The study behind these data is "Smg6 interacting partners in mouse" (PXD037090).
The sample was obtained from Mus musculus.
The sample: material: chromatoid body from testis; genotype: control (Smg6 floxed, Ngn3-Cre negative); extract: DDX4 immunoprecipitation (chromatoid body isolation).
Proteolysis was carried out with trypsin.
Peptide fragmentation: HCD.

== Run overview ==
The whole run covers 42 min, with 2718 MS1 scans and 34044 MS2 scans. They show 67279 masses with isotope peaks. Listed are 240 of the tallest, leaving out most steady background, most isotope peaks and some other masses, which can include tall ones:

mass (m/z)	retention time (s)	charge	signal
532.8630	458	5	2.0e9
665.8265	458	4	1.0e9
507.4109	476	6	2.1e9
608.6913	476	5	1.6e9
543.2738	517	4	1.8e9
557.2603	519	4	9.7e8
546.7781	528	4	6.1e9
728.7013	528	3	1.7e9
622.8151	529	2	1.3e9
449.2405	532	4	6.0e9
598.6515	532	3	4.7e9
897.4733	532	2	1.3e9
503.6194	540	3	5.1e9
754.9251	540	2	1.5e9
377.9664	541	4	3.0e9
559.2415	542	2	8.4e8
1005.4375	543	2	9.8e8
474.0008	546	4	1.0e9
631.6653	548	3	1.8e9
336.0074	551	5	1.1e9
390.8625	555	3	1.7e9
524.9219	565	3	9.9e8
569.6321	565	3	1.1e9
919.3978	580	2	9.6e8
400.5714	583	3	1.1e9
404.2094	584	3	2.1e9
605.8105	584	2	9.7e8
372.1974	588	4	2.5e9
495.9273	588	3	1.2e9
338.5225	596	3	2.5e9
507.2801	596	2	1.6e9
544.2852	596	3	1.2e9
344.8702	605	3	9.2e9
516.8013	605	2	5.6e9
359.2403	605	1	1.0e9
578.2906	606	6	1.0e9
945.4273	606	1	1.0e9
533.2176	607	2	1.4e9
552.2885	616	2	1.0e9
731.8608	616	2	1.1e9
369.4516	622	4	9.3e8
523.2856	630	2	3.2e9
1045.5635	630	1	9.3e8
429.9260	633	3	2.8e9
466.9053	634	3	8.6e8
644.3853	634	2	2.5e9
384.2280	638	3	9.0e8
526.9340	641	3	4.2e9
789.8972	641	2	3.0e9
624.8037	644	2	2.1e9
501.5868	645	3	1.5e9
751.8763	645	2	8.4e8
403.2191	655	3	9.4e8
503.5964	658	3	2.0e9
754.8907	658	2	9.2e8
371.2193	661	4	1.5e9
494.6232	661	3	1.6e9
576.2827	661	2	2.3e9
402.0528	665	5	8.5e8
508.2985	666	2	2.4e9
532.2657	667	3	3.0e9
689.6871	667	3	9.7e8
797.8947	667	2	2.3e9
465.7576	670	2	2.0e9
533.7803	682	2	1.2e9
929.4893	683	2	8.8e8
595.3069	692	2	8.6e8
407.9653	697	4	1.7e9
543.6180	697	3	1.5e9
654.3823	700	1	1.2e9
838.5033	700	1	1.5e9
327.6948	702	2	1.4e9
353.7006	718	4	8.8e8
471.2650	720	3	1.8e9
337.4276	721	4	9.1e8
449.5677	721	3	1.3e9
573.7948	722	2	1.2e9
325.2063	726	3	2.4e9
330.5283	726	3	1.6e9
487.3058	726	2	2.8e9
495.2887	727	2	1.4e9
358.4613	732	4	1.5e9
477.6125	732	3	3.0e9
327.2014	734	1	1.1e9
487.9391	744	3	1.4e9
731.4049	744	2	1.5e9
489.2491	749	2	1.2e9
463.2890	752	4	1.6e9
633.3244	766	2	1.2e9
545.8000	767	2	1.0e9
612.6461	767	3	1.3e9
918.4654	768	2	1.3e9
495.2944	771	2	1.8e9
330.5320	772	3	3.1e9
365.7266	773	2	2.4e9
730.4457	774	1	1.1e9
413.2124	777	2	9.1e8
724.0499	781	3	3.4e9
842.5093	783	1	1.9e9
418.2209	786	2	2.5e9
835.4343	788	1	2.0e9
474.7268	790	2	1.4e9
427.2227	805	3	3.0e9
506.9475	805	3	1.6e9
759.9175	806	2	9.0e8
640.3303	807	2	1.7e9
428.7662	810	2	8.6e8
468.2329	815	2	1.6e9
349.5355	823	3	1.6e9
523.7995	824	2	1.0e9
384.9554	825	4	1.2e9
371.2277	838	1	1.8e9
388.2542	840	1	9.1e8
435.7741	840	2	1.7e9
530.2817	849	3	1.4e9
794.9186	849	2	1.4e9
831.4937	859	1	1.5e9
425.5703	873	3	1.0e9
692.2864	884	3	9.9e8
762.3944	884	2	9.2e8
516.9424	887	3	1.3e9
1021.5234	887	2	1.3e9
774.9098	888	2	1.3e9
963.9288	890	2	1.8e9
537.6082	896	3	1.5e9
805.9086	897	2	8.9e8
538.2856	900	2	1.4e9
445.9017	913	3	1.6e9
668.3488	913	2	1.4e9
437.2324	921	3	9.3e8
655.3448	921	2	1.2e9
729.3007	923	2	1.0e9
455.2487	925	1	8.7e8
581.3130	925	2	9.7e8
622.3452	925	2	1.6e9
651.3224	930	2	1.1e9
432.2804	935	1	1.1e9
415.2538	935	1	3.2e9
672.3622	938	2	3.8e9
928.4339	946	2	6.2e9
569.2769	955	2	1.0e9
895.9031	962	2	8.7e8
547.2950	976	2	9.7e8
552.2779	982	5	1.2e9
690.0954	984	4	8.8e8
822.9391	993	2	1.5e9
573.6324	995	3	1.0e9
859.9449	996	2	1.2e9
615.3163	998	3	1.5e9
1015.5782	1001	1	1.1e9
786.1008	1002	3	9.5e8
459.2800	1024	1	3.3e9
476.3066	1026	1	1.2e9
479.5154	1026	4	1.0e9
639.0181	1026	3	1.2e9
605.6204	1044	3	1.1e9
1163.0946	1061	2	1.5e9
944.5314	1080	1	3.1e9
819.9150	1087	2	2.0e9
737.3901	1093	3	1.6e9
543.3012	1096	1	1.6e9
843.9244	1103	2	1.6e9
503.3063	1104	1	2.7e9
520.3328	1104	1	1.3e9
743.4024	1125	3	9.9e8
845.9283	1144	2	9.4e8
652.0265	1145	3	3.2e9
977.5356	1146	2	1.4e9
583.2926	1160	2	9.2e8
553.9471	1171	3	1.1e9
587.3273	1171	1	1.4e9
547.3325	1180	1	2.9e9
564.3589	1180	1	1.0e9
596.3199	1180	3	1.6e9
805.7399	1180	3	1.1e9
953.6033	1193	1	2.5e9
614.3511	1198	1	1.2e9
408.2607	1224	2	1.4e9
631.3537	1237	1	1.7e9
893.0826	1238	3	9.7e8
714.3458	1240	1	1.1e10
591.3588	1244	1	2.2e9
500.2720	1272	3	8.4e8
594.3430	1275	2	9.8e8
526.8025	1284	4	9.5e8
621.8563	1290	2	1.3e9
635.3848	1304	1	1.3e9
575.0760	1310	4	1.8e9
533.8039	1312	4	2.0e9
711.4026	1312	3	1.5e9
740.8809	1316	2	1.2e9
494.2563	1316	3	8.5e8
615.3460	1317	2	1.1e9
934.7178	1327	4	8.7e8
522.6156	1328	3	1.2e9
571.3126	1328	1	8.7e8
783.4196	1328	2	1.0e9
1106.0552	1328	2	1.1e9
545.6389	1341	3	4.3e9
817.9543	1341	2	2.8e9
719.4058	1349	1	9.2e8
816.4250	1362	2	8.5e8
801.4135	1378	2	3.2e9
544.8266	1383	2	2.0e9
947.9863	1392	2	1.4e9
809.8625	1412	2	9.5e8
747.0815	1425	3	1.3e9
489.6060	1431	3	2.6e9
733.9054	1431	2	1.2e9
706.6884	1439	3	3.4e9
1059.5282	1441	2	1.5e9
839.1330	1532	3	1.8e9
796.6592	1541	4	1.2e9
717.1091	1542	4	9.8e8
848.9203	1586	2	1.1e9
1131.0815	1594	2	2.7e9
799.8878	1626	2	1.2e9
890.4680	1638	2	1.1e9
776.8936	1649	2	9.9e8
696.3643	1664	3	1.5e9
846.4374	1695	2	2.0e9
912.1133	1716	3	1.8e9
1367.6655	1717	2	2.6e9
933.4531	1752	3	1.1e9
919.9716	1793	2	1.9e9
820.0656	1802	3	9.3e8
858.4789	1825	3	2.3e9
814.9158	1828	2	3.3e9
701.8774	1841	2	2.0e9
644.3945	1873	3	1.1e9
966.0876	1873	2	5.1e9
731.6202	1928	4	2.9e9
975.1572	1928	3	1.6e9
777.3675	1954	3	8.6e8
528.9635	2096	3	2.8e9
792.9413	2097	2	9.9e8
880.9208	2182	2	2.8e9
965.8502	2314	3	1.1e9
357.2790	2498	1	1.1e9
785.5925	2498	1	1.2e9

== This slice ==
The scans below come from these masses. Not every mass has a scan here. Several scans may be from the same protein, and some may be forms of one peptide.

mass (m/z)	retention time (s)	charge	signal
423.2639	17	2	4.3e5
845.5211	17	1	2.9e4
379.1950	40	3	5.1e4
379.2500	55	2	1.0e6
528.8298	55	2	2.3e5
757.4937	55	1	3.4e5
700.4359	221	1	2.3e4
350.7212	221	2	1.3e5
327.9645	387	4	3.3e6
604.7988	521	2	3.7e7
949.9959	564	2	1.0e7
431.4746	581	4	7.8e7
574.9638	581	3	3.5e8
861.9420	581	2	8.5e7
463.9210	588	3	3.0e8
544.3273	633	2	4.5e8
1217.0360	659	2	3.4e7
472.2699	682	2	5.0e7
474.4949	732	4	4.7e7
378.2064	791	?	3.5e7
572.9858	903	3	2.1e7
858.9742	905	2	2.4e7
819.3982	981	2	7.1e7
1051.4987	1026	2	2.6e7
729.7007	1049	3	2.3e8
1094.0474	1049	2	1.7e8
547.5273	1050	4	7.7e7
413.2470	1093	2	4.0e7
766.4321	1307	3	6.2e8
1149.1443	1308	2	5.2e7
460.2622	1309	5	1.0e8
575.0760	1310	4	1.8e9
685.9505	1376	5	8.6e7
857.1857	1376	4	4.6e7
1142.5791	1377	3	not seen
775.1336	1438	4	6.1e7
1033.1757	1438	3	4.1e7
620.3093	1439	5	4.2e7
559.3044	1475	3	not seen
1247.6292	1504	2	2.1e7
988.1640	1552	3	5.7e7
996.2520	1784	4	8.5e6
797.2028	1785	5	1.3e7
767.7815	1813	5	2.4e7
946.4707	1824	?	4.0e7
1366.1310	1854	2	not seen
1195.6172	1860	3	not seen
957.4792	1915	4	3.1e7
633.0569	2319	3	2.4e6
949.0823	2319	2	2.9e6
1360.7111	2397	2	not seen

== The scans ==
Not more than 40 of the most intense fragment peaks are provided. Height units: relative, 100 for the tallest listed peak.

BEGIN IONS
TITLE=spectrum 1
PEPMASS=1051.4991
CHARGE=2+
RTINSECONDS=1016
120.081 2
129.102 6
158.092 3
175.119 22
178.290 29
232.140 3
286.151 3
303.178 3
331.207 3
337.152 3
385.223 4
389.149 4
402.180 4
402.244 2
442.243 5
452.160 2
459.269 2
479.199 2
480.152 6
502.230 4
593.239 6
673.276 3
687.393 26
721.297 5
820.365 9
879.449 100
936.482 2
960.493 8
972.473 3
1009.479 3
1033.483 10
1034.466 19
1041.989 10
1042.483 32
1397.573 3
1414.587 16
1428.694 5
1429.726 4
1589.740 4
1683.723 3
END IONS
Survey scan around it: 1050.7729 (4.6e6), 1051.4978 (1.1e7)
Rank 1: QNNRC(cam)PLC(cam)QQDWVVQR at M+1
Estimated probability: 90%
Protein: RING-box protein 2 (Rnf7, Q9WTZ1)
Fragment assignments: 175.119 (y1) | 303.178 (y2) | 402.244 (y3) | 687.393 (y5) | 1428.694 (y11) | 673.276 (b5) | 1414.587 (b11) | 158.092 (y1-NH3) | 286.151 (y2-NH3) | 385.223 (y3-NH3) | 1397.573 (b11-NH3) | 1041.989 (precursor-H2O++) | 1042.483 (precursor-NH3++) | 402.180 (LC(cam)Q internal)

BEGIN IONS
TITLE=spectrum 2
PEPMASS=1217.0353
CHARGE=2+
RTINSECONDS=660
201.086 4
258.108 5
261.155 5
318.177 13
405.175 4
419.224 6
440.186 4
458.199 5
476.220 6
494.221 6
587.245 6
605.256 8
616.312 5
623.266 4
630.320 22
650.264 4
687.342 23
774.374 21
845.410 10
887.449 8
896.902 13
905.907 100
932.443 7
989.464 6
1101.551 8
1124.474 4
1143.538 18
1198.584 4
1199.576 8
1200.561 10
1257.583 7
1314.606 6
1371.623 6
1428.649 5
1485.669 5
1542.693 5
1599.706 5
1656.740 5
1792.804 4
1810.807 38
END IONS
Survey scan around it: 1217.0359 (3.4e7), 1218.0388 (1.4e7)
Rank 1: TSSFAEPGGGGGGGGGGPGGSASGPGGTGGGK
Estimated probability: 99%
Protein: Glycogen synthase kinase-3 alpha (Gsk3a, Q2NL51)
Fragment assignments: 261.155 (y3) | 318.177 (y4) | 419.224 (y5) | 630.320 (y8) | 687.342 (y9) | 774.374 (y10) | 845.410 (y11) | 932.443 (y12) | 989.464 (y13) | 1143.538 (y15) | 1200.561 (y16) | 1257.583 (y17) | 1314.606 (y18) | 1371.623 (y19) | 1428.649 (y20) | 1485.669 (y21) | 1542.693 (y22) | 1599.706 (y23) | 1656.740 (y24) | 1810.807 (y26) | 905.907 (y26++) | 494.221 (b5) | 623.266 (b6) | 1792.804 (y26-H2O) | 896.902 (y26-H2O++) | 258.108 (b3-H2O) | 405.175 (b4-H2O) | 605.256 (b6-H2O) | 201.086 (AE internal)

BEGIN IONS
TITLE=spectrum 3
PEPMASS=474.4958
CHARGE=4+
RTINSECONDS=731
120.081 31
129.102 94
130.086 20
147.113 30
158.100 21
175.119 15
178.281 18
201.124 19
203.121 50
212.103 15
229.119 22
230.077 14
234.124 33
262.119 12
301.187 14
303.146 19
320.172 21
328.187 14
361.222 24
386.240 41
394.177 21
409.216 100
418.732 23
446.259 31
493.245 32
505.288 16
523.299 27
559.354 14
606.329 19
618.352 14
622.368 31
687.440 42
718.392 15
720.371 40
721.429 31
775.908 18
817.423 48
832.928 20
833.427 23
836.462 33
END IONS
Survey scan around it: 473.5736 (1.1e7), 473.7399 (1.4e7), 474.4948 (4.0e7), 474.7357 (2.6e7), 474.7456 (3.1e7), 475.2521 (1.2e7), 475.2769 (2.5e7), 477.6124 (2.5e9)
Rank 1: KKSPDFNLTGSQSNMLK
Estimated probability: 65%
Alternative assignments: anything else (35%)
Protein: Glutamate receptor ionotropic, NMDA 2A (Grin2a, P35436), if the peptide is right
Fragment assignments: 147.113 (y1) | 720.371 (y6) | 129.102 (b2++) | 817.423 (b7) | 409.216 (b7++) | 130.086 (y1-NH3) | 120.081 (Imm-F)

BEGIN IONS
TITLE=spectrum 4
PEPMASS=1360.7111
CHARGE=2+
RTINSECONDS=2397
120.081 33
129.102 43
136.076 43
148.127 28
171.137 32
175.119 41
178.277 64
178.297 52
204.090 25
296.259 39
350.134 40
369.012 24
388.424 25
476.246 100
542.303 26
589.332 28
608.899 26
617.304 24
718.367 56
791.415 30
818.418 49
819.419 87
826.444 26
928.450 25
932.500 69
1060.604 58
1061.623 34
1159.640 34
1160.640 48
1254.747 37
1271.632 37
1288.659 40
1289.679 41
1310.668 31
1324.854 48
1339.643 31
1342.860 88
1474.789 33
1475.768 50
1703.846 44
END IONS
Rank 1: none found

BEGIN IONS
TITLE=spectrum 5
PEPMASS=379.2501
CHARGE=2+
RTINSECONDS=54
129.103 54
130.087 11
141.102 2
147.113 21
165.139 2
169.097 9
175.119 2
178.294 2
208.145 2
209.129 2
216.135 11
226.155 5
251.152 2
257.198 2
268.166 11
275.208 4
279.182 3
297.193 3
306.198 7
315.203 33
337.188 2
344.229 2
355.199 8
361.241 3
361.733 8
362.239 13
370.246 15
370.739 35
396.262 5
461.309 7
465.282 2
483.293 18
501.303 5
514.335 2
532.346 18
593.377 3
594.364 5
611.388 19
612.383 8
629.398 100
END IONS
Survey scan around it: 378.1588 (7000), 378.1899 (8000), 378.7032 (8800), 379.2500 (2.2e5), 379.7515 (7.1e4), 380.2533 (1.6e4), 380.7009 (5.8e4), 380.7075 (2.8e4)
Rank 1: KPAVSKK
Estimated probability: 99%
Protein: Histone H1.1 (H1-1, P43275)
Fragment assignments: 147.113 (y1) | 275.208 (y2) | 362.239 (y3) | 461.309 (y4) | 532.346 (y5) | 629.398 (y6) | 315.203 (y6++) | 226.155 (b2) | 297.193 (b3) | 396.262 (b4) | 483.293 (b5) | 611.388 (b6) | 306.198 (b6++) | 129.103 (y1-H2O) | 130.087 (y1-NH3) | 257.198 (y2-H2O) | 344.229 (y3-H2O) | 514.335 (y5-H2O) | 208.145 (b2-H2O) | 209.129 (b2-NH3) | 279.182 (b3-H2O) | 465.282 (b5-H2O) | 593.377 (b6-H2O) | 594.364 (b6-NH3) | 370.246 (precursor-H2O++) | 370.739 (precursor-NH3++) | 141.102 (PA-CO internal) | 169.097 (PA internal) | 216.135 (SK internal) | 268.166 (PAV internal) | 355.199 (PAVS internal)

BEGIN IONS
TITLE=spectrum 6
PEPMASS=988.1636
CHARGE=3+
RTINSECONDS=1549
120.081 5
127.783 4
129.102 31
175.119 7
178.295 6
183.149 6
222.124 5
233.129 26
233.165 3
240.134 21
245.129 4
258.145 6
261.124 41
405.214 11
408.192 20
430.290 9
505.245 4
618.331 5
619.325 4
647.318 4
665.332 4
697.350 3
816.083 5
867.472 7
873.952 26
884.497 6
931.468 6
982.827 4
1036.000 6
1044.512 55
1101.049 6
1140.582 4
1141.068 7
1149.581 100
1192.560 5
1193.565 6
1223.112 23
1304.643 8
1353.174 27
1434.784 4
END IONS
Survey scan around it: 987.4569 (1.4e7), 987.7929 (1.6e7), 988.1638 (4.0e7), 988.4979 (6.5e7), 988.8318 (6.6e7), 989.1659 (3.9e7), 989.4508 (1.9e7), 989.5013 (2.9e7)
Rank 1: EKPYFPIPEDC(cam)TFIQNVPLEDRVR
Estimated probability: 90%
Protein: Heterogeneous nuclear ribonucleoprotein U (Hnrnpu, Q8VEK3)
Fragment assignments: 175.119 (y1) | 430.290 (y3) | 884.497 (y7) | 873.952 (y14++) | 931.468 (y15++) | 1044.512 (y17++) | 1101.049 (y18++) | 1149.581 (y19++) | 1223.112 (y20++) | 1304.643 (y21++) | 1353.174 (y22++) | 258.145 (b2) | 665.332 (b5) | 867.472 (y7-NH3) | 1036.000 (y17-NH3++) | 1140.582 (y19-H2O++) | 1141.068 (y19-NH3++) | 240.134 (b2-H2O) | 647.318 (b5-H2O) | 233.129 (PY-CO internal) | 245.129 (FP internal) | 261.124 (PY internal) | 408.192 (PYF internal) | 505.245 (PYFP internal) | 618.331 (PYFPI internal) | 120.081 (Imm-F)

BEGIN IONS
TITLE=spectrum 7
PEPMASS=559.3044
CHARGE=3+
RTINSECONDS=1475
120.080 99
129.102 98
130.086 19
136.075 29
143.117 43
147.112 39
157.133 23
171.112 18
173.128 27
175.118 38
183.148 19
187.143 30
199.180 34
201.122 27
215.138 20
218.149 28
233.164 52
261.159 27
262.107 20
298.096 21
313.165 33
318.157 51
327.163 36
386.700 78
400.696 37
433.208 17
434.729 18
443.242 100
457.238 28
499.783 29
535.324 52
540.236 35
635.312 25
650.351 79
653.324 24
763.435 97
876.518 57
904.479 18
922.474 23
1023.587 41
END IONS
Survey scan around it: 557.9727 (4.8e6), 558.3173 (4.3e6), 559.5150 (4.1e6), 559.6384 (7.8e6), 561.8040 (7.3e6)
Rank 1: HC(cam)NKLFLIDFGLAK
Estimated probability: 99%
Protein: Casein kinase I isoform alpha (Csnk1a1, Q8BK63)
Fragment assignments: 147.112 (y1) | 218.149 (y2) | 535.324 (y5) | 650.351 (y6) | 763.435 (y7) | 876.518 (y8) | 1023.587 (y9) | 298.096 (b2) | 540.236 (b4) | 653.324 (b5) | 327.163 (b5++) | 400.696 (b6++) | 457.238 (b7++) | 129.102 (y1-H2O) | 130.086 (y1-NH3) | 201.122 (y2-NH3) | 262.107 (b4-NH3++) | 635.312 (b5-H2O) | 318.157 (b5-H2O++) | 143.117 (GL-CO internal) | 171.112 (GL internal) | 233.164 (LF-CO internal) | 261.159 (LF internal) | 433.208 (IDFG internal) | 120.080 (Imm-F)

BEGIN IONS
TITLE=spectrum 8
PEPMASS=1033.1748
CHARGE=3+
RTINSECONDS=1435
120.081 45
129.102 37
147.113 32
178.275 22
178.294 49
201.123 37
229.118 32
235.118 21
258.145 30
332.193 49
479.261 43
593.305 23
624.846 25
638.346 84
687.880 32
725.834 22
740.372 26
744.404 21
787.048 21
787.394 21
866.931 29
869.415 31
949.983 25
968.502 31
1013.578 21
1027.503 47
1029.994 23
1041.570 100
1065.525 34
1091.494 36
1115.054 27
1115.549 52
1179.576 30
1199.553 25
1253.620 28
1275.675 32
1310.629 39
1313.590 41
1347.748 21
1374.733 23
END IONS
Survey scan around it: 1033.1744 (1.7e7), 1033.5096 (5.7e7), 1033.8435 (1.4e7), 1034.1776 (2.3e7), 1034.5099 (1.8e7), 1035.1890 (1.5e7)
Rank 1: EVLADRPLFPHVLC(cam)HNC(cam)AVEFNFGQK
Estimated probability: 99%
Protein: Heterogeneous nuclear ribonucleoprotein U (Hnrnpu, Q8VEK3)
Fragment assignments: 147.113 (y1) | 332.193 (y3) | 479.261 (y4) | 593.305 (y5) | 740.372 (y6) | 869.415 (y7) | 1199.553 (y10) | 1313.590 (y11) | 725.834 (y12++) | 229.118 (b2) | 1041.570 (b9) | 1275.675 (b11) | 638.346 (b11++) | 687.880 (b12++) | 949.983 (b16++) | 1029.994 (b17++) | 1065.525 (b18++) | 1115.054 (b19++) | 1179.576 (b20++) | 129.102 (y1-H2O) | 258.145 (y2-NH3) | 201.123 (a2) | 1013.578 (a9) | 1027.503 (precursor-NH3+++) | 235.118 (PH internal) | 120.081 (Imm-F) | 1115.549 (b19++ 13C)

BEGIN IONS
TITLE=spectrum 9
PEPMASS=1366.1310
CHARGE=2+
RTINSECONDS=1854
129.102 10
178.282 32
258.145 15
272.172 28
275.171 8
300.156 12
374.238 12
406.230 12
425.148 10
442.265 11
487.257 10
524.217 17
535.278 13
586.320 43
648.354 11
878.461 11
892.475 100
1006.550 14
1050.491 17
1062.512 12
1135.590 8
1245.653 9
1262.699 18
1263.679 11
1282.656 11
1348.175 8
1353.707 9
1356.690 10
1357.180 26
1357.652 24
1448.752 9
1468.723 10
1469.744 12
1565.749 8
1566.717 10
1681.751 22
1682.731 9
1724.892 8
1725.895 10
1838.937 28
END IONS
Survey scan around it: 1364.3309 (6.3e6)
Rank 1: C(cam)TYVVLDEADRMIDMGFEPDVQK
Estimated probability: 90%
Protein: Probable ATP-dependent RNA helicase DDX23 (Ddx23, D3Z0M9)
Fragment assignments: 275.171 (y2) | 374.238 (y3) | 586.320 (y5) | 1050.491 (y9) | 1565.749 (y13) | 425.148 (b3) | 524.217 (b4) | 1566.717 (b13) | 1681.751 (b14) | 129.102 (y1-H2O) | 258.145 (y2-NH3)
Likely co-fragmented peptide: KVVDYTTAKEFADSLGIPFLETSAK (2+), giving 406.230 (y4) | 442.265 (b4) | 648.354 (y6) | 878.461 (b8) | 892.475 (y8) | 1006.550 (b9) | 1135.590 (b10) | 1262.699 (y12) | 1353.707 (b12) | 1448.752 (y14) | 1468.723 (b13)

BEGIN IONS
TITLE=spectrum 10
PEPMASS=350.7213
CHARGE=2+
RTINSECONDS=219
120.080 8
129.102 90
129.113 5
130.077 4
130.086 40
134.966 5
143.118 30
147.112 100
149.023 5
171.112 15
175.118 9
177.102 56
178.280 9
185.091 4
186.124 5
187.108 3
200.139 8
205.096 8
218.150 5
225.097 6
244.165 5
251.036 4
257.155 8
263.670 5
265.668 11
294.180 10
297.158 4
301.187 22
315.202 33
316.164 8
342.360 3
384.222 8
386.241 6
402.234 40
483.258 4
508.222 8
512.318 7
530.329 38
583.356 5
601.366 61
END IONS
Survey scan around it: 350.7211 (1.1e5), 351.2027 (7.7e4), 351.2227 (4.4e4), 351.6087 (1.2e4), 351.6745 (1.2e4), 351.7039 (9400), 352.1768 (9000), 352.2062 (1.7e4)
Rank 1: VAKSPAK
Estimated probability: 99%
Protein: Histone H1.1 (H1-1, P43275)
Fragment assignments: 147.112 (y1) | 218.150 (y2) | 315.202 (y3) | 402.234 (y4) | 530.329 (y5) | 265.668 (y5++) | 601.366 (y6) | 301.187 (y6++) | 171.112 (b2) | 386.241 (b4) | 129.102 (y1-H2O) | 130.086 (y1-NH3) | 200.139 (y2-H2O) | 384.222 (y4-H2O) | 512.318 (y5-H2O) | 257.155 (y5-NH3++) | 583.356 (y6-H2O) | 143.118 (a2) | 185.091 (SP internal)

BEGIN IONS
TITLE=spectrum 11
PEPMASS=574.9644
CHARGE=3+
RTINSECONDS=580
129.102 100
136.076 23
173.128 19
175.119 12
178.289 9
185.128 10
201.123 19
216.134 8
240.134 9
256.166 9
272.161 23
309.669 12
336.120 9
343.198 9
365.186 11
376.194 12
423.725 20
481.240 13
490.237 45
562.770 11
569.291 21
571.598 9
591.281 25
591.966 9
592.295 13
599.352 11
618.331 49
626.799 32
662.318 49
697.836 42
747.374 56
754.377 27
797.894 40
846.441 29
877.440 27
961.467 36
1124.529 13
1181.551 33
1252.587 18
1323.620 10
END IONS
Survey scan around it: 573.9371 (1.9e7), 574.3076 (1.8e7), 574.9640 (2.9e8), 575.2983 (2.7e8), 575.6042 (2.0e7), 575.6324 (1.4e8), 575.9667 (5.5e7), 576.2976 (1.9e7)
Rank 1: KSLAAAGYDVEKNNSR
Estimated probability: 99%
Protein: Histone H1.1 (H1-1, P43275)
Fragment assignments: 175.119 (y1) | 376.194 (y3) | 490.237 (y4) | 618.331 (y5) | 309.669 (y5++) | 747.374 (y6) | 846.441 (y7) | 423.725 (y7++) | 961.467 (y8) | 481.240 (y8++) | 1124.529 (y9) | 562.770 (y9++) | 1181.551 (y10) | 591.281 (y10++) | 1252.587 (y11) | 626.799 (y11++) | 1323.620 (y12) | 662.318 (y12++) | 697.836 (y13++) | 754.377 (y14++) | 797.894 (y15++) | 216.134 (b2) | 599.352 (b7) | 877.440 (b9) | 365.186 (y6-H2O++) | 569.291 (precursor-NH3+++) | 173.128 (SL-CO internal) | 185.128 (LA internal) | 201.123 (SL internal) | 256.166 (LAA internal) | 272.161 (SLA internal) | 336.120 (GYD internal) | 343.198 (SLAA internal) | 136.076 (Imm-Y)

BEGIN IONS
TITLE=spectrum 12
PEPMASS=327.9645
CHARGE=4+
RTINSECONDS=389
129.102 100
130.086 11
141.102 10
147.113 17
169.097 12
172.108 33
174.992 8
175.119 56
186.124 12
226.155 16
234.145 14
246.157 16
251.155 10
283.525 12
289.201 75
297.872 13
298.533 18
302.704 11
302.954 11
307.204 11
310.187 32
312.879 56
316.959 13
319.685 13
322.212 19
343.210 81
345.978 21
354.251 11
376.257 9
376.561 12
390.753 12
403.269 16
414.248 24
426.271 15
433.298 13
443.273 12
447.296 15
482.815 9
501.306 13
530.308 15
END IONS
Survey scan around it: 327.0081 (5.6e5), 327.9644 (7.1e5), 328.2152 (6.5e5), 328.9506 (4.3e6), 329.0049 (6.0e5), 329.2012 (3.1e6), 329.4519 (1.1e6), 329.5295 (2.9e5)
Rank 1: TPKKPKKPAVSK
Estimated probability: 90%
Protein: Histone H1.1 (H1-1, P43275)
Fragment assignments: 147.113 (y1) | 234.145 (y2) | 501.306 (y5) | 251.155 (y5++) | 403.269 (y11+++) | 302.704 (y11++++) | 129.102 (y1-H2O) | 130.086 (y1-NH3) | 482.815 (y9-H2O++) | 302.954 (y11++++ 13C)

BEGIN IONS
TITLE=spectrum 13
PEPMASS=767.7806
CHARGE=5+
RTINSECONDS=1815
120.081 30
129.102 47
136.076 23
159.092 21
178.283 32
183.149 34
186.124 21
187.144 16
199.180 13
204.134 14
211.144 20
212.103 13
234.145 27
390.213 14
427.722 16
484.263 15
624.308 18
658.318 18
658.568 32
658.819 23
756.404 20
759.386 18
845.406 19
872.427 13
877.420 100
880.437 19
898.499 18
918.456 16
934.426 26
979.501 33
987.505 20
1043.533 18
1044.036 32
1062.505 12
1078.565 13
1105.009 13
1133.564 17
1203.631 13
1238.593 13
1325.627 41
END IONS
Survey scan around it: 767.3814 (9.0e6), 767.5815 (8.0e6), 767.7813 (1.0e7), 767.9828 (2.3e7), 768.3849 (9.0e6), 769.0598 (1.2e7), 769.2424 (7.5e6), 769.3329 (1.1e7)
Rank 1: HKFMVQTIFAPPNISDMEAVWKEAKPDELMDSK at M+2
Estimated probability: 85%
Alternative assignments: anything else (15%)
Protein: Vesicle-associated membrane protein-associated protein A (Vapa, Q9WV55)
Fragment assignments: 234.145 (y2) | 934.426 (y8) | 1062.505 (y9) | 1133.564 (y10) | 1105.009 (y19++) | 877.420 (y23+++) | 872.427 (b7) | 1203.631 (b10) | 756.404 (b13++) | 979.501 (b17++) | 129.102 (y1-H2O) | 427.722 (b7-H2O++) | 484.263 (b8-H2O++) | 120.081 (Imm-F) | 159.092 (Imm-W)

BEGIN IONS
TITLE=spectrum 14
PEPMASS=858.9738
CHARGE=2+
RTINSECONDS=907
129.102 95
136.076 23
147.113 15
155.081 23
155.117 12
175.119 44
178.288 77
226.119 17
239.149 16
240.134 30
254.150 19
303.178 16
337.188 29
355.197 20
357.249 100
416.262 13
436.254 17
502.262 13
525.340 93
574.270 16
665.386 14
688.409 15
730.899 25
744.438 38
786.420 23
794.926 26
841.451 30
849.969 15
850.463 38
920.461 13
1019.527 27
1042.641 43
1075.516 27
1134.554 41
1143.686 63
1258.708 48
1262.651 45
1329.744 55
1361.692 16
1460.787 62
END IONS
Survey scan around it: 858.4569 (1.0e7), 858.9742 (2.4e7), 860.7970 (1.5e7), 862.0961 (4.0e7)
Rank 1: KQMADTGKLNTLLQR
Estimated probability: 99%
Protein: Heterogeneous nuclear ribonucleoprotein U (Hnrnpu, Q8VEK3)
Fragment assignments: 175.119 (y1) | 303.178 (y2) | 416.262 (y3) | 744.438 (y6) | 1042.641 (y9) | 1143.686 (y10) | 1258.708 (y11) | 1329.744 (y12) | 665.386 (y12++) | 1460.787 (y13) | 730.899 (y13++) | 794.926 (y14++) | 574.270 (b5) | 786.420 (y14-NH3++) | 239.149 (b2-H2O) | 240.134 (b2-NH3) | 849.969 (precursor-H2O++) | 850.463 (precursor-NH3++)

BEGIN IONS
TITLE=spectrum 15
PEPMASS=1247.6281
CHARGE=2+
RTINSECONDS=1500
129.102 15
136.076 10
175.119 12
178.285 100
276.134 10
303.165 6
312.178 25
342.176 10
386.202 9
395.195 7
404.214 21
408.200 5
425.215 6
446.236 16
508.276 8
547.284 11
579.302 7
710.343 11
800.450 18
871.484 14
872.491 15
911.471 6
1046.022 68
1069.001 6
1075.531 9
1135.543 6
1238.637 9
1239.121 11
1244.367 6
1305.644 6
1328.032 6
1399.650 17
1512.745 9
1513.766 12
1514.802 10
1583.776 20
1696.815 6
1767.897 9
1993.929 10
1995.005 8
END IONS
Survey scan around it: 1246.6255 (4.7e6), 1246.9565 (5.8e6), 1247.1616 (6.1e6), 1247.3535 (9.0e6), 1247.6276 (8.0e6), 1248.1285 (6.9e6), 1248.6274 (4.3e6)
Rank 1: SSKTPPEAIALC(cam)SSLLEYTPSSR
Estimated probability: 90%
Protein: Glycogen synthase kinase-3 alpha (Gsk3a, Q2NL51)
Fragment assignments: 175.119 (y1) | 446.236 (y4) | 547.284 (y5) | 710.343 (y6) | 1399.650 (y12) | 1512.745 (y13) | 1583.776 (y14) | 1767.897 (y16) | 1046.022 (y19++) | 303.165 (b3) | 404.214 (b4) | 911.471 (b9) | 386.202 (b4-H2O) | 1238.637 (precursor-H2O++) | 1239.121 (precursor-NH3++) | 395.195 (PPEA internal) | 508.276 (PPEAI internal) | 136.076 (Imm-Y)

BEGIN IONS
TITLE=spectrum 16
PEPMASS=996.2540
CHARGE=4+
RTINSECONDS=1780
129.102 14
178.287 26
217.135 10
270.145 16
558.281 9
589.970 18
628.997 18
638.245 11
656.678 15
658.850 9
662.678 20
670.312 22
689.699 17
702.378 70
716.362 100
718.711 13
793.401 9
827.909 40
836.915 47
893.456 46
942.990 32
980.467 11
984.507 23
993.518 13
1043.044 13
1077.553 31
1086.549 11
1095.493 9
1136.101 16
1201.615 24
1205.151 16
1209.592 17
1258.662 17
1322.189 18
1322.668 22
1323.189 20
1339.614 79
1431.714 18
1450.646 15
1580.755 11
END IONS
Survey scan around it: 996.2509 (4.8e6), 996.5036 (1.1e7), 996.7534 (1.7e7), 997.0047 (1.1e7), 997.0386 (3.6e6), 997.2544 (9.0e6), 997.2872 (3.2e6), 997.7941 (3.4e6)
Rank 1: RYC(cam)VRPNSGIIDPGSIVTVSVMLQPFDYDPNEKSK
Estimated probability: 90%
Protein: Vesicle-associated membrane protein-associated protein A (Vapa, Q9WV55)
Fragment assignments: 702.378 (y6) | 980.467 (y8) | 1095.493 (y9) | 1339.614 (y11) | 670.312 (y11++) | 1580.755 (y13) | 658.850 (b11++) | 1431.714 (b12) | 716.362 (b12++) | 793.401 (b14++) | 836.915 (b15++) | 558.281 (b15+++) | 893.456 (b16++) | 942.990 (b17++) | 628.997 (b17+++) | 993.518 (b18++) | 662.678 (b18+++) | 1043.044 (b19++) | 1136.101 (b21++) | 1201.615 (b22++) | 1322.189 (b24++) | 129.102 (y1-H2O) | 1450.646 (y12-NH3) | 827.909 (b15-H2O++) | 984.507 (b18-H2O++) | 1077.553 (b20-H2O++) | 638.245 (PFDYD internal)

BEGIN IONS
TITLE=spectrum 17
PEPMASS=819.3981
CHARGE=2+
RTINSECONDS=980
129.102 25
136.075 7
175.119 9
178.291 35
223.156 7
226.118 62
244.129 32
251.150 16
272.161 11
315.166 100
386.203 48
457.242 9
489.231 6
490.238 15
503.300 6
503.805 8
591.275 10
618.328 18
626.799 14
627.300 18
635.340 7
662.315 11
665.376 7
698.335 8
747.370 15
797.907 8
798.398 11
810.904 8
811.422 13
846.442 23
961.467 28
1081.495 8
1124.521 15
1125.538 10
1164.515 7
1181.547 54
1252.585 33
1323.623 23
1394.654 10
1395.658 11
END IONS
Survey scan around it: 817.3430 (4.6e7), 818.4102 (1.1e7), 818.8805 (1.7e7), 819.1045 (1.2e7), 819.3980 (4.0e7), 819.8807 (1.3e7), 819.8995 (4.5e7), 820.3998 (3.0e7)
Against scan 11, this peptide measures about 85.09 Da lighter. Shared peaks include that scan's y8, y9, y10, y10++, y11, y11++, y12 and y12++.
Rank 1: (carb)-SLAAAGYDVEKNNSR
Estimated probability: 90%
Protein: Histone H1.1 (H1-1, P43275)
Fragment assignments: 175.119 (y1) | 490.238 (y4) | 618.328 (y5) | 747.370 (y6) | 846.442 (y7) | 961.467 (y8) | 1124.521 (y9) | 1181.547 (y10) | 591.275 (y10++) | 1252.585 (y11) | 626.799 (y11++) | 1323.623 (y12) | 662.315 (y12++) | 1394.654 (y13) | 244.129 (b2) | 315.166 (b3) | 386.203 (b4) | 457.242 (b5) | 1164.515 (y10-NH3) | 226.118 (b2-H2O) | 136.075 (Imm-Y) | 627.300 (y11++ 13C) | 1395.658 (y13 13C)

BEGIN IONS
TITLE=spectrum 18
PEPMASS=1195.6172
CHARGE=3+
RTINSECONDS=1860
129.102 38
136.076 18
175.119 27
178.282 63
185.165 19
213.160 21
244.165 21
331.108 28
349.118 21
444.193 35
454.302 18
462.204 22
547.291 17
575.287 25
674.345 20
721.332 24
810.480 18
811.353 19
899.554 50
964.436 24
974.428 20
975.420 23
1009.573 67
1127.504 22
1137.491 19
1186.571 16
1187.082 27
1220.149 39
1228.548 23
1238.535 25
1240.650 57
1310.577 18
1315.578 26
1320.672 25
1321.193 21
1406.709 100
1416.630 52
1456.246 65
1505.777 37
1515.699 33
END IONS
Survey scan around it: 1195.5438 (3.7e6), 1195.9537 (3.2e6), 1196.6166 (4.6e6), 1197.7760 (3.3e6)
Rank 1: C(cam)STLLVVGDNSPAVEAVVEC(cam)NSRLDPINTTLLK
Estimated probability: 90%
Protein: Protein NDRG3 (Ndrg3, Q9QYF9)
Fragment assignments: 899.554 (y8) | 1220.149 (y22++) | 1320.672 (y24++) | 1406.709 (y26++) | 1456.246 (y27++) | 1505.777 (y28++) | 349.118 (b3) | 462.204 (b4) | 575.287 (b5) | 674.345 (b6) | 129.102 (y1-H2O) | 331.108 (b3-H2O) | 444.193 (b4-H2O) | 547.291 (a5)

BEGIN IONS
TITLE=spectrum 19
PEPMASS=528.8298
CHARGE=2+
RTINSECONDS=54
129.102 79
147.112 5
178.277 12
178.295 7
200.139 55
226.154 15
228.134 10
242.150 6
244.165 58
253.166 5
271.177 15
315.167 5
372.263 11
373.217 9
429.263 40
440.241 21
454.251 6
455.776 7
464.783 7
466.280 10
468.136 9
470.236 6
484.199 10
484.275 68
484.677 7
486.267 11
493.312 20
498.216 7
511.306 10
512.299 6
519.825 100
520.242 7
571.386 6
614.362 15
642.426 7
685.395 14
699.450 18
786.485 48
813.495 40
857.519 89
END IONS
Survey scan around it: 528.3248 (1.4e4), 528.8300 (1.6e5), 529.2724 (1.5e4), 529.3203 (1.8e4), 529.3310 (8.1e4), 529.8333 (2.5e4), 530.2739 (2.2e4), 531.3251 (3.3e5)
Rank 1: AKASGAAKKPK
Estimated probability: 98%
Protein: Histone H1.1 (H1-1, P43275)
Fragment assignments: 147.112 (y1) | 244.165 (y2) | 372.263 (y3) | 571.386 (y5) | 642.426 (y6) | 699.450 (y7) | 786.485 (y8) | 857.519 (y9) | 429.263 (y9++) | 493.312 (y10++) | 200.139 (b2) | 271.177 (b3) | 486.267 (b6) | 685.395 (b8) | 813.495 (b9) | 455.776 (b10++) | 129.102 (y1-H2O) | 226.154 (y2-H2O) | 253.166 (b3-H2O) | 519.825 (precursor-H2O++)

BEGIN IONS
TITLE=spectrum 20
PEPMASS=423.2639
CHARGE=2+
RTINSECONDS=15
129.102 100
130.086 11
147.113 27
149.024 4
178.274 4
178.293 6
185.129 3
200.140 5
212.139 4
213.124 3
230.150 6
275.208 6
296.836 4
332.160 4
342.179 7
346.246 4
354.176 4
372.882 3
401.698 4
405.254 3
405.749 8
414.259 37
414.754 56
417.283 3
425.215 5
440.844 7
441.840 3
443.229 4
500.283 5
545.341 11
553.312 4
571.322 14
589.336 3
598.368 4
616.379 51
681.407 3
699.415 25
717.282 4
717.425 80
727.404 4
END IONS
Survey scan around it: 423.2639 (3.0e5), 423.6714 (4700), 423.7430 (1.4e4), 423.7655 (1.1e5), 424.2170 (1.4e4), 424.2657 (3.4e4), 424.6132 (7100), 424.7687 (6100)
Rank 1: KTAGAAAKK
Estimated probability: 99%
Protein: Histone H1.1 (H1-1, P43275)
Fragment assignments: 147.113 (y1) | 275.208 (y2) | 346.246 (y3) | 417.283 (y4) | 545.341 (y6) | 616.379 (y7) | 717.425 (y8) | 230.150 (b2) | 500.283 (b6) | 571.322 (b7) | 699.415 (b8) | 129.102 (y1-H2O) | 130.086 (y1-NH3) | 212.139 (b2-H2O) | 213.124 (b2-NH3) | 553.312 (b7-H2O) | 681.407 (b8-H2O) | 414.259 (precursor-H2O++) | 414.754 (precursor-NH3++) | 200.140 (AK internal)

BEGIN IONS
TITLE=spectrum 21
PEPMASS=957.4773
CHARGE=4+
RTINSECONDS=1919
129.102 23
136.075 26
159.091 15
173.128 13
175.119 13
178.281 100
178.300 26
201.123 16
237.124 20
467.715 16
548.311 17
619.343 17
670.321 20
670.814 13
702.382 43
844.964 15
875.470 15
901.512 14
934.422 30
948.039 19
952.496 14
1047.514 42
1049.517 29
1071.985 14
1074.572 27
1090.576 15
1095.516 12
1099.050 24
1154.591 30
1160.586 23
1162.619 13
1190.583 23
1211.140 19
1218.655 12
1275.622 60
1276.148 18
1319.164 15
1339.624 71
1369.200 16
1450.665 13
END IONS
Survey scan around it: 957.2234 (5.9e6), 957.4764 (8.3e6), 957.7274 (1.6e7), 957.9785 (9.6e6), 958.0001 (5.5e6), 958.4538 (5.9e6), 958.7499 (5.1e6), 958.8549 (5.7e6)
Rank 1: YC(cam)VRPNSGIIDPGSIVTVSVMLQPFDYDPNEKSK at M+1
Estimated probability: 90%
Protein: Vesicle-associated membrane protein-associated protein A (Vapa, Q9WV55)
Fragment assignments: 702.382 (y6) | 1339.624 (y11) | 670.321 (y11++) | 1049.517 (y18++) | 1099.050 (y19++) | 1276.148 (y23++) | 934.422 (b8) | 467.715 (b8++) | 1047.514 (b9) | 1160.586 (b10) | 1275.622 (b11) | 129.102 (y1-H2O) | 1450.665 (y12-NH3) | 173.128 (SI-CO internal) | 201.123 (SI internal) | 136.075 (Imm-Y)

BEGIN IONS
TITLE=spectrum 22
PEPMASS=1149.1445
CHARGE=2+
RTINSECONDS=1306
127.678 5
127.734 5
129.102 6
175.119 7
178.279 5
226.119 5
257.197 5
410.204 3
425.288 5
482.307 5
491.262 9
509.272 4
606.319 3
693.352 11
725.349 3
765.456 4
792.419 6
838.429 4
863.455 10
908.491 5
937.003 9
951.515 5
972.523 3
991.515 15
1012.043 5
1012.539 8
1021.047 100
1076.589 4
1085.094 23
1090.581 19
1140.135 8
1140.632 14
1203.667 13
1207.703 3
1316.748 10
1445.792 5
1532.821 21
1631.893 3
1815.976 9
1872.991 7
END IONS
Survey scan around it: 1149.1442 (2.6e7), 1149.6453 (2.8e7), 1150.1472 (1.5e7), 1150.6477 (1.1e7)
Rank 1: KKPAGPSVSELIVQAVSSSKER
Estimated probability: 99%
Protein: Histone H1.1 (H1-1, P43275)
Fragment assignments: 175.119 (y1) | 606.319 (y5) | 693.352 (y6) | 792.419 (y7) | 863.455 (y8) | 991.515 (y9) | 1090.581 (y10) | 1203.667 (y11) | 1316.748 (y12) | 1445.792 (y13) | 1532.821 (y14) | 1631.893 (y15) | 1815.976 (y17) | 908.491 (y17++) | 1872.991 (y18) | 937.003 (y18++) | 972.523 (y19++) | 1021.047 (y20++) | 1085.094 (y21++) | 257.197 (b2) | 425.288 (b4) | 482.307 (b5) | 765.456 (b8) | 1207.703 (b12) | 1012.043 (y20-H2O++) | 1012.539 (y20-NH3++) | 1140.135 (precursor-H2O++) | 1140.632 (precursor-NH3++) | 226.119 (PAG internal) | 410.204 (PAGPS internal) | 509.272 (PAGPSV internal)

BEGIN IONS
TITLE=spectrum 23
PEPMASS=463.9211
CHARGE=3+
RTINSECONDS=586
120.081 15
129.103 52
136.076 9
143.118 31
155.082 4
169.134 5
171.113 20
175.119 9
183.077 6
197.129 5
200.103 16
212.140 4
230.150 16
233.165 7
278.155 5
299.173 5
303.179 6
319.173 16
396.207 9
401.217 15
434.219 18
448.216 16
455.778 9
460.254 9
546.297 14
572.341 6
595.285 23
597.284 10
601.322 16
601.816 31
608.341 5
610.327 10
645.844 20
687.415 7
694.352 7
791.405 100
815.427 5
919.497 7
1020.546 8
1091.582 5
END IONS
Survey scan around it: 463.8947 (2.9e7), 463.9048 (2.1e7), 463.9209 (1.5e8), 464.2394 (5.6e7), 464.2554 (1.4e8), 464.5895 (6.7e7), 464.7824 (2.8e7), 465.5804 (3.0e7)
Rank 1: AGAAAPTPPAPELAR
Estimated probability: 55%
Alternative assignments: VAIKTVNEAASMR (5%); anything else (40%)
More than one peptide fits the precursor and some of the fragments.
Protein: Xyloside xylosyltransferase 1 (Xxylt1, Q3U4G3), if the peptide is right
Fragment assignments (first sequence): 175.119 (y1) | 200.103 (b3)

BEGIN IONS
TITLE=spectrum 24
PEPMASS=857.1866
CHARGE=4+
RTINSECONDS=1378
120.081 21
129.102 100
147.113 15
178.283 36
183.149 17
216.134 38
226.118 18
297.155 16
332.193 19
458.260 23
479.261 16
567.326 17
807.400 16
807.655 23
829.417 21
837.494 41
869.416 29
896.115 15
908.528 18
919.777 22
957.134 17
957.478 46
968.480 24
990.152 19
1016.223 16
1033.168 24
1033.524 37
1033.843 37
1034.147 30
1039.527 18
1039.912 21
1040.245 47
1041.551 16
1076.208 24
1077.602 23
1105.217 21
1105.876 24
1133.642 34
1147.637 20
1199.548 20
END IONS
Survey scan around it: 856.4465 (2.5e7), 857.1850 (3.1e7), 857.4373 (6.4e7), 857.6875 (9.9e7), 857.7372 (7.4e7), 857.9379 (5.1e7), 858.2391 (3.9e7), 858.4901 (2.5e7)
Relative to scan 8, this peptide measures about 328.21 Da heavier. The peaks in common include that scan's y1, y3, y4, y7 and y10.
Rank 1: ISKEVLADRPLFPHVLC(cam)HNC(cam)AVEFNFGQK
Estimated probability: 90%
Protein: Heterogeneous nuclear ribonucleoprotein U (Hnrnpu, Q8VEK3)
Fragment assignments: 147.113 (y1) | 332.193 (y3) | 479.261 (y4) | 297.155 (y5++) | 869.416 (y7) | 968.480 (y8) | 1039.527 (y9) | 1199.548 (y10) | 957.134 (y24+++) | 990.152 (y25+++) | 1033.168 (y26+++) | 458.260 (b4) | 908.528 (b16++) | 896.115 (b23+++) | 129.102 (y1-H2O) | 120.081 (Imm-F)

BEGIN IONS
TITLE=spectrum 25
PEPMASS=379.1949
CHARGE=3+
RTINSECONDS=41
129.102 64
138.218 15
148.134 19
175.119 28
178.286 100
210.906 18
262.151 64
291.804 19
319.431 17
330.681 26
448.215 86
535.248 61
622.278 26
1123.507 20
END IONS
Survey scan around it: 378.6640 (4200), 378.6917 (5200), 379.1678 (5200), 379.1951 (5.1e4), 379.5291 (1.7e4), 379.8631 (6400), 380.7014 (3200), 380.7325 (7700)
Rank 1: KKQESSGESR
Estimated probability: 99%
Protein: Eukaryotic translation initiation factor 3 subunit C (Eif3c, Q8R1B4)
Fragment assignments: 175.119 (y1) | 262.151 (y2) | 448.215 (y4) | 535.248 (y5) | 622.278 (y6) | 129.102 (b2++)

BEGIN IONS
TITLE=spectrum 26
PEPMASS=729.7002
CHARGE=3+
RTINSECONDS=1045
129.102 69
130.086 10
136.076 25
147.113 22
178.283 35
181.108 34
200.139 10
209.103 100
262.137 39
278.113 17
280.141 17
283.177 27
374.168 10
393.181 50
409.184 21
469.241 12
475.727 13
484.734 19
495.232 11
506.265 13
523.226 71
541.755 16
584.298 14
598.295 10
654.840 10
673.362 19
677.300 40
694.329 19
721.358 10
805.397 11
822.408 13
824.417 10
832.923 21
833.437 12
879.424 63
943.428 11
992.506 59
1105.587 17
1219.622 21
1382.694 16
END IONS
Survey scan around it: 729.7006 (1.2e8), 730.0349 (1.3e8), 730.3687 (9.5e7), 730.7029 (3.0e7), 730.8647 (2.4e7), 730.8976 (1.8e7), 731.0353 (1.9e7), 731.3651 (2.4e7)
Rank 1: HAAENPGKYNILGTNTIMDK
Estimated probability: 99%
Protein: Heterogeneous nuclear ribonucleoprotein U (Hnrnpu, Q8VEK3)
Fragment assignments: 147.113 (y1) | 262.137 (y2) | 393.181 (y3) | 506.265 (y4) | 721.358 (y6) | 822.408 (y7) | 879.424 (y8) | 992.506 (y9) | 1105.587 (y10) | 1382.694 (y12) | 209.103 (b2) | 280.141 (b3) | 409.184 (b4) | 523.226 (b5) | 677.300 (b7) | 805.397 (b8) | 484.734 (b9++) | 541.755 (b10++) | 598.295 (b11++) | 654.840 (b12++) | 129.102 (y1-H2O) | 130.086 (y1-NH3) | 824.417 (y15-NH3++) | 475.727 (b9-H2O++) | 181.108 (a2) | 495.232 (a5) | 278.113 (YN internal) | 283.177 (PGK internal) | 374.168 (GTNT internal) | 136.076 (Imm-Y)

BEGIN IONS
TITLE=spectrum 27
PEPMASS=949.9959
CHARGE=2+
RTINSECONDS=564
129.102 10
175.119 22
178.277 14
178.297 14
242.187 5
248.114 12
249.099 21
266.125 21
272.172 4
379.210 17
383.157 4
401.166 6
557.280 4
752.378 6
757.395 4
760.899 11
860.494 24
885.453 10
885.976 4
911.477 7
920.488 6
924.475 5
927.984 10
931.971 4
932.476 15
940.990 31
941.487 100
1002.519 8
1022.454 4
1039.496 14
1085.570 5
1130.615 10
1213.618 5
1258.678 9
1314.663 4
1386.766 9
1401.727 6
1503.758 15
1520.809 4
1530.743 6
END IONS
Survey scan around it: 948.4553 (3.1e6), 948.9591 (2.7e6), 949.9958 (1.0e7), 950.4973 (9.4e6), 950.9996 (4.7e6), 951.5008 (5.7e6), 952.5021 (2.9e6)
Rank 1: QHIPYREDKNLTGTAR
Estimated probability: 90%
Protein: Casein kinase I isoform alpha (Csnk1a1, Q8BK63)
Fragment assignments: 175.119 (y1) | 860.494 (y8) | 1520.809 (y13) | 760.899 (y13++) | 885.976 (y15++) | 266.125 (b2) | 379.210 (b3) | 924.475 (b7) | 1039.496 (b8) | 1503.758 (y13-NH3) | 752.378 (y13-NH3++) | 248.114 (b2-H2O) | 249.099 (b2-NH3) | 1022.454 (b8-NH3) | 940.990 (precursor-H2O++) | 941.487 (precursor-NH3++)

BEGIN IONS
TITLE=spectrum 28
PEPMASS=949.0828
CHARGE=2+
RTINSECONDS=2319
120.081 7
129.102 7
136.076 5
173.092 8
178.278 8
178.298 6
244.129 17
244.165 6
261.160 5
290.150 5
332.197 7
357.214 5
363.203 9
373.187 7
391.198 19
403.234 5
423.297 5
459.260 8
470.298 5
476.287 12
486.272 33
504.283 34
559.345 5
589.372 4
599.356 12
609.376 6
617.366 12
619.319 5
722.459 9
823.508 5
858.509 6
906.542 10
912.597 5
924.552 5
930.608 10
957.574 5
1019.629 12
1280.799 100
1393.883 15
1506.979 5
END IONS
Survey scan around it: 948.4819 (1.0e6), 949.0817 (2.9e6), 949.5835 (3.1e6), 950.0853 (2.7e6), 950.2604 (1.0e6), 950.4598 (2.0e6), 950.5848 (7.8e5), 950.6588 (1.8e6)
Rank 1: TAAFLIPLLVWITTLPK
Estimated probability: 99%
Protein: Probable ATP-dependent RNA helicase DDX23 (Ddx23, D3Z0M9)
Fragment assignments: 244.165 (y2) | 559.345 (y5) | 858.509 (y7) | 957.574 (y8) | 1280.799 (y11) | 1393.883 (y12) | 1506.979 (y13) | 173.092 (b2) | 244.129 (b3) | 391.198 (b4) | 504.283 (b5) | 617.366 (b6) | 129.102 (y1-H2O) | 373.187 (b4-H2O) | 486.272 (b5-H2O) | 599.356 (b6-H2O) | 363.203 (a4) | 476.287 (a5) | 589.372 (a6) | 261.160 (FL internal) | 290.150 (AAF internal) | 332.197 (AFL internal) | 403.234 (AAFL internal) | 423.297 (PLLV internal) | 609.376 (PLLVW internal) | 722.459 (PLLVWI internal) | 120.081 (Imm-F)

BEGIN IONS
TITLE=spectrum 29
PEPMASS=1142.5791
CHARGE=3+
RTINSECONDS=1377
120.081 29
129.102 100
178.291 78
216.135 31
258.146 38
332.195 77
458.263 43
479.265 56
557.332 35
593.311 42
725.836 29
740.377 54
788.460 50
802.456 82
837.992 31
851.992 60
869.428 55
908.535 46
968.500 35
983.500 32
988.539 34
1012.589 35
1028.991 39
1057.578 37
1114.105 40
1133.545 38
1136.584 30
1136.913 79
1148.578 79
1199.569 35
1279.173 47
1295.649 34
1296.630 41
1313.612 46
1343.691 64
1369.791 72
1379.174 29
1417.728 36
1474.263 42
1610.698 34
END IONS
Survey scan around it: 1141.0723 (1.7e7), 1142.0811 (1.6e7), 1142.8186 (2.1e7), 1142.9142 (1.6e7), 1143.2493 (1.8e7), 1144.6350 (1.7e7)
Same neutral mass as scan 24, in a different charge state and at about the same time. Recurring here: scan 24's b4, b16++, y3, y4, y7, y8 and y10.
Rank 1: ISKEVLADRPLFPHVLC(cam)HNC(cam)AVEFNFGQK
Estimated probability: 99%
Protein: Heterogeneous nuclear ribonucleoprotein U (Hnrnpu, Q8VEK3)
Fragment assignments: 332.195 (y3) | 479.265 (y4) | 593.311 (y5) | 740.377 (y6) | 869.428 (y7) | 968.500 (y8) | 1199.569 (y10) | 1313.612 (y11) | 725.836 (y12++) | 1610.698 (y13) | 1028.991 (y17++) | 458.263 (b4) | 557.332 (b5) | 1012.589 (b9) | 1369.791 (b12) | 802.456 (b14++) | 851.992 (b15++) | 908.535 (b16++) | 988.539 (b17++) | 1114.105 (b19++) | 1279.173 (b22++) | 1343.691 (b23++) | 1474.263 (b25++) | 129.102 (y1-H2O) | 258.146 (y2-NH3) | 1136.584 (precursor-H2O+++) | 1136.913 (precursor-NH3+++) | 216.135 (SK internal) | 120.081 (Imm-F)

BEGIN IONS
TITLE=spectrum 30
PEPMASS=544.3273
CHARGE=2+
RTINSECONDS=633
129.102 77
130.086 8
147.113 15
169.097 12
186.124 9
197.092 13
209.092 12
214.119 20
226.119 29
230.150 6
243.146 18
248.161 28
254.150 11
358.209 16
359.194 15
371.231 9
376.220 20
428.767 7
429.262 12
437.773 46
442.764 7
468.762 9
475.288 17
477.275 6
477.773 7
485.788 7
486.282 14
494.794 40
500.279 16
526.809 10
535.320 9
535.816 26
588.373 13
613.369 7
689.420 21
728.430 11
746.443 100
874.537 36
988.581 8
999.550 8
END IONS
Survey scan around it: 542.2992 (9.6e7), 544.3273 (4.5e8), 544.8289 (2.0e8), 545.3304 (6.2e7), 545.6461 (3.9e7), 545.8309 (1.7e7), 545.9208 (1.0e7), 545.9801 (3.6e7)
Rank 1: VNKGTLVQTK
Estimated probability: 99%
Protein: Histone H1.1 (H1-1, P43275)
Fragment assignments: 147.113 (y1) | 248.161 (y2) | 376.220 (y3) | 475.288 (y4) | 588.373 (y5) | 689.420 (y6) | 746.443 (y7) | 874.537 (y8) | 437.773 (y8++) | 988.581 (y9) | 494.794 (y9++) | 214.119 (b2) | 500.279 (b5) | 613.369 (b6) | 129.102 (y1-H2O) | 130.086 (y1-NH3) | 230.150 (y2-H2O) | 358.209 (y3-H2O) | 359.194 (y3-NH3) | 728.430 (y7-H2O) | 428.767 (y8-H2O++) | 429.262 (y8-NH3++) | 485.788 (y9-H2O++) | 486.282 (y9-NH3++) | 197.092 (b2-NH3) | 186.124 (a2) | 535.320 (precursor-H2O++) | 535.816 (precursor-NH3++) | 243.146 (NK internal) | 371.231 (GTLV internal)

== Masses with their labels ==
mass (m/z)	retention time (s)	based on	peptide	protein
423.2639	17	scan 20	KTAGAAAKK	H1-1
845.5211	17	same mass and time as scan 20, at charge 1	KTAGAAAKK	H1-1
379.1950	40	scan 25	KKQESSGESR	Eif3c
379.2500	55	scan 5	KPAVSKK	H1-1
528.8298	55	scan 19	AKASGAAKKPK	H1-1
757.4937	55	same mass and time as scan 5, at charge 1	KPAVSKK	H1-1
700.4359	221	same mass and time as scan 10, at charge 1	VAKSPAK	H1-1
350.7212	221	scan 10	VAKSPAK	H1-1
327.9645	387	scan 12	TPKKPKKPAVSK	H1-1
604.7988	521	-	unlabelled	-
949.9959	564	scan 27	QHIPYREDKNLTGTAR	Csnk1a1
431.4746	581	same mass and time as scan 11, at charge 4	KSLAAAGYDVEKNNSR	H1-1
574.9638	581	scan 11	KSLAAAGYDVEKNNSR	H1-1
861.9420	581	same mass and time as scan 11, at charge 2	KSLAAAGYDVEKNNSR	H1-1
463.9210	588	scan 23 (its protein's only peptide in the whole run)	AGAAAPTPPAPELAR (uncertain)	Xxylt1, if the peptide is right (rests on one peptide)
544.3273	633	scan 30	VNKGTLVQTK	H1-1
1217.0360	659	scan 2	TSSFAEPGGGGGGGGGGPGGSASGPGGTGGGK	Gsk3a
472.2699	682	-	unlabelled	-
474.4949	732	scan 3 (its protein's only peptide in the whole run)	KKSPDFNLTGSQSNMLK (uncertain)	Grin2a, if the peptide is right (rests on one peptide)
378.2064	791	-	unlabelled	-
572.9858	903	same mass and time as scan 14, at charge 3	KQMADTGKLNTLLQR	Hnrnpu
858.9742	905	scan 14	KQMADTGKLNTLLQR	Hnrnpu
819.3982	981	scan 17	(carb)-SLAAAGYDVEKNNSR	H1-1
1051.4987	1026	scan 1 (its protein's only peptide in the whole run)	QNNRC(cam)PLC(cam)QQDWVVQR at M+1	Rnf7 (rests on one peptide)
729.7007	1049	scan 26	HAAENPGKYNILGTNTIMDK	Hnrnpu
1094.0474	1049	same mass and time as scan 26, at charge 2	HAAENPGKYNILGTNTIMDK	Hnrnpu
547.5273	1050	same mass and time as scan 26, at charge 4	HAAENPGKYNILGTNTIMDK	Hnrnpu
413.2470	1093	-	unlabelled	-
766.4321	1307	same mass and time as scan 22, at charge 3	KKPAGPSVSELIVQAVSSSKER	H1-1
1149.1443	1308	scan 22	KKPAGPSVSELIVQAVSSSKER	H1-1
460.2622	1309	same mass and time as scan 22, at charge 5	KKPAGPSVSELIVQAVSSSKER	H1-1
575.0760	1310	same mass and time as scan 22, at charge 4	KKPAGPSVSELIVQAVSSSKER	H1-1
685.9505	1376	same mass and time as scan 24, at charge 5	ISKEVLADRPLFPHVLC(cam)HNC(cam)AVEFNFGQK	Hnrnpu
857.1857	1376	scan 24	ISKEVLADRPLFPHVLC(cam)HNC(cam)AVEFNFGQK	Hnrnpu
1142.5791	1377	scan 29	ISKEVLADRPLFPHVLC(cam)HNC(cam)AVEFNFGQK	Hnrnpu
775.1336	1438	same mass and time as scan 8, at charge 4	EVLADRPLFPHVLC(cam)HNC(cam)AVEFNFGQK	Hnrnpu
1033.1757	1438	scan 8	EVLADRPLFPHVLC(cam)HNC(cam)AVEFNFGQK	Hnrnpu
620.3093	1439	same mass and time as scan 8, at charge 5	EVLADRPLFPHVLC(cam)HNC(cam)AVEFNFGQK	Hnrnpu
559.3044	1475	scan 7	HC(cam)NKLFLIDFGLAK	Csnk1a1
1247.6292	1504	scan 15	SSKTPPEAIALC(cam)SSLLEYTPSSR	Gsk3a
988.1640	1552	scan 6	EKPYFPIPEDC(cam)TFIQNVPLEDRVR	Hnrnpu
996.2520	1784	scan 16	RYC(cam)VRPNSGIIDPGSIVTVSVMLQPFDYDPNEKSK	Vapa
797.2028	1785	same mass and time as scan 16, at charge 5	RYC(cam)VRPNSGIIDPGSIVTVSVMLQPFDYDPNEKSK	Vapa
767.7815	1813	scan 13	HKFMVQTIFAPPNISDMEAVWKEAKPDELMDSK at M+2	Vapa
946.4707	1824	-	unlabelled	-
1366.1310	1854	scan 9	C(cam)TYVVLDEADRMIDMGFEPDVQK	Ddx23
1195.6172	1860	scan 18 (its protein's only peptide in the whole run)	C(cam)STLLVVGDNSPAVEAVVEC(cam)NSRLDPINTTLLK	Ndrg3 (rests on one peptide)
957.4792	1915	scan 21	YC(cam)VRPNSGIIDPGSIVTVSVMLQPFDYDPNEKSK at M+1	Vapa
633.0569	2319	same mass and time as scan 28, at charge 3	TAAFLIPLLVWITTLPK	Ddx23
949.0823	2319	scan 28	TAAFLIPLLVWITTLPK	Ddx23
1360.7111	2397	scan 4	unlabelled	-

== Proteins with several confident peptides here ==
- Scans 2 and 15: 2 peptides of Glycogen synthase kinase-3 alpha (Gsk3a, Q2NL51). These scans cover residues 19-50 and 370-392 of its 490 residues.
- Scans 5, 10, 11, 12, 17, 19, 20, 22 and 30: 9 peptides of Histone H1.1 (H1-1, P43275). These scans cover residues 35-56, 66-81, 90-99, 126-145, 149-161 and 177-183 of its 213 residues.
- Scans 6, 8, 14, 24, 26 and 29: 5 peptides of Heterogeneous nuclear ribonucleoprotein U (Hnrnpu, Q8VEK3). These scans cover residues 410-462, 493-512 and 520-534 of its 800 residues.
- Scans 7 and 27: 2 peptides of Casein kinase I isoform alpha (Csnk1a1, Q8BK63). These scans cover residues 149-162 and 171-186 of its 337 residues.
- Scans 9 and 28: 2 peptides of Probable ATP-dependent RNA helicase DDX23 (Ddx23, D3Z0M9). These scans cover residues 441-457 and 542-564 of its 819 residues.
- Scans 13, 16 and 21: 3 peptides of Vesicle-associated membrane protein-associated protein A (Vapa, Q9WV55). These scans cover residues 58-125 of its 249 residues.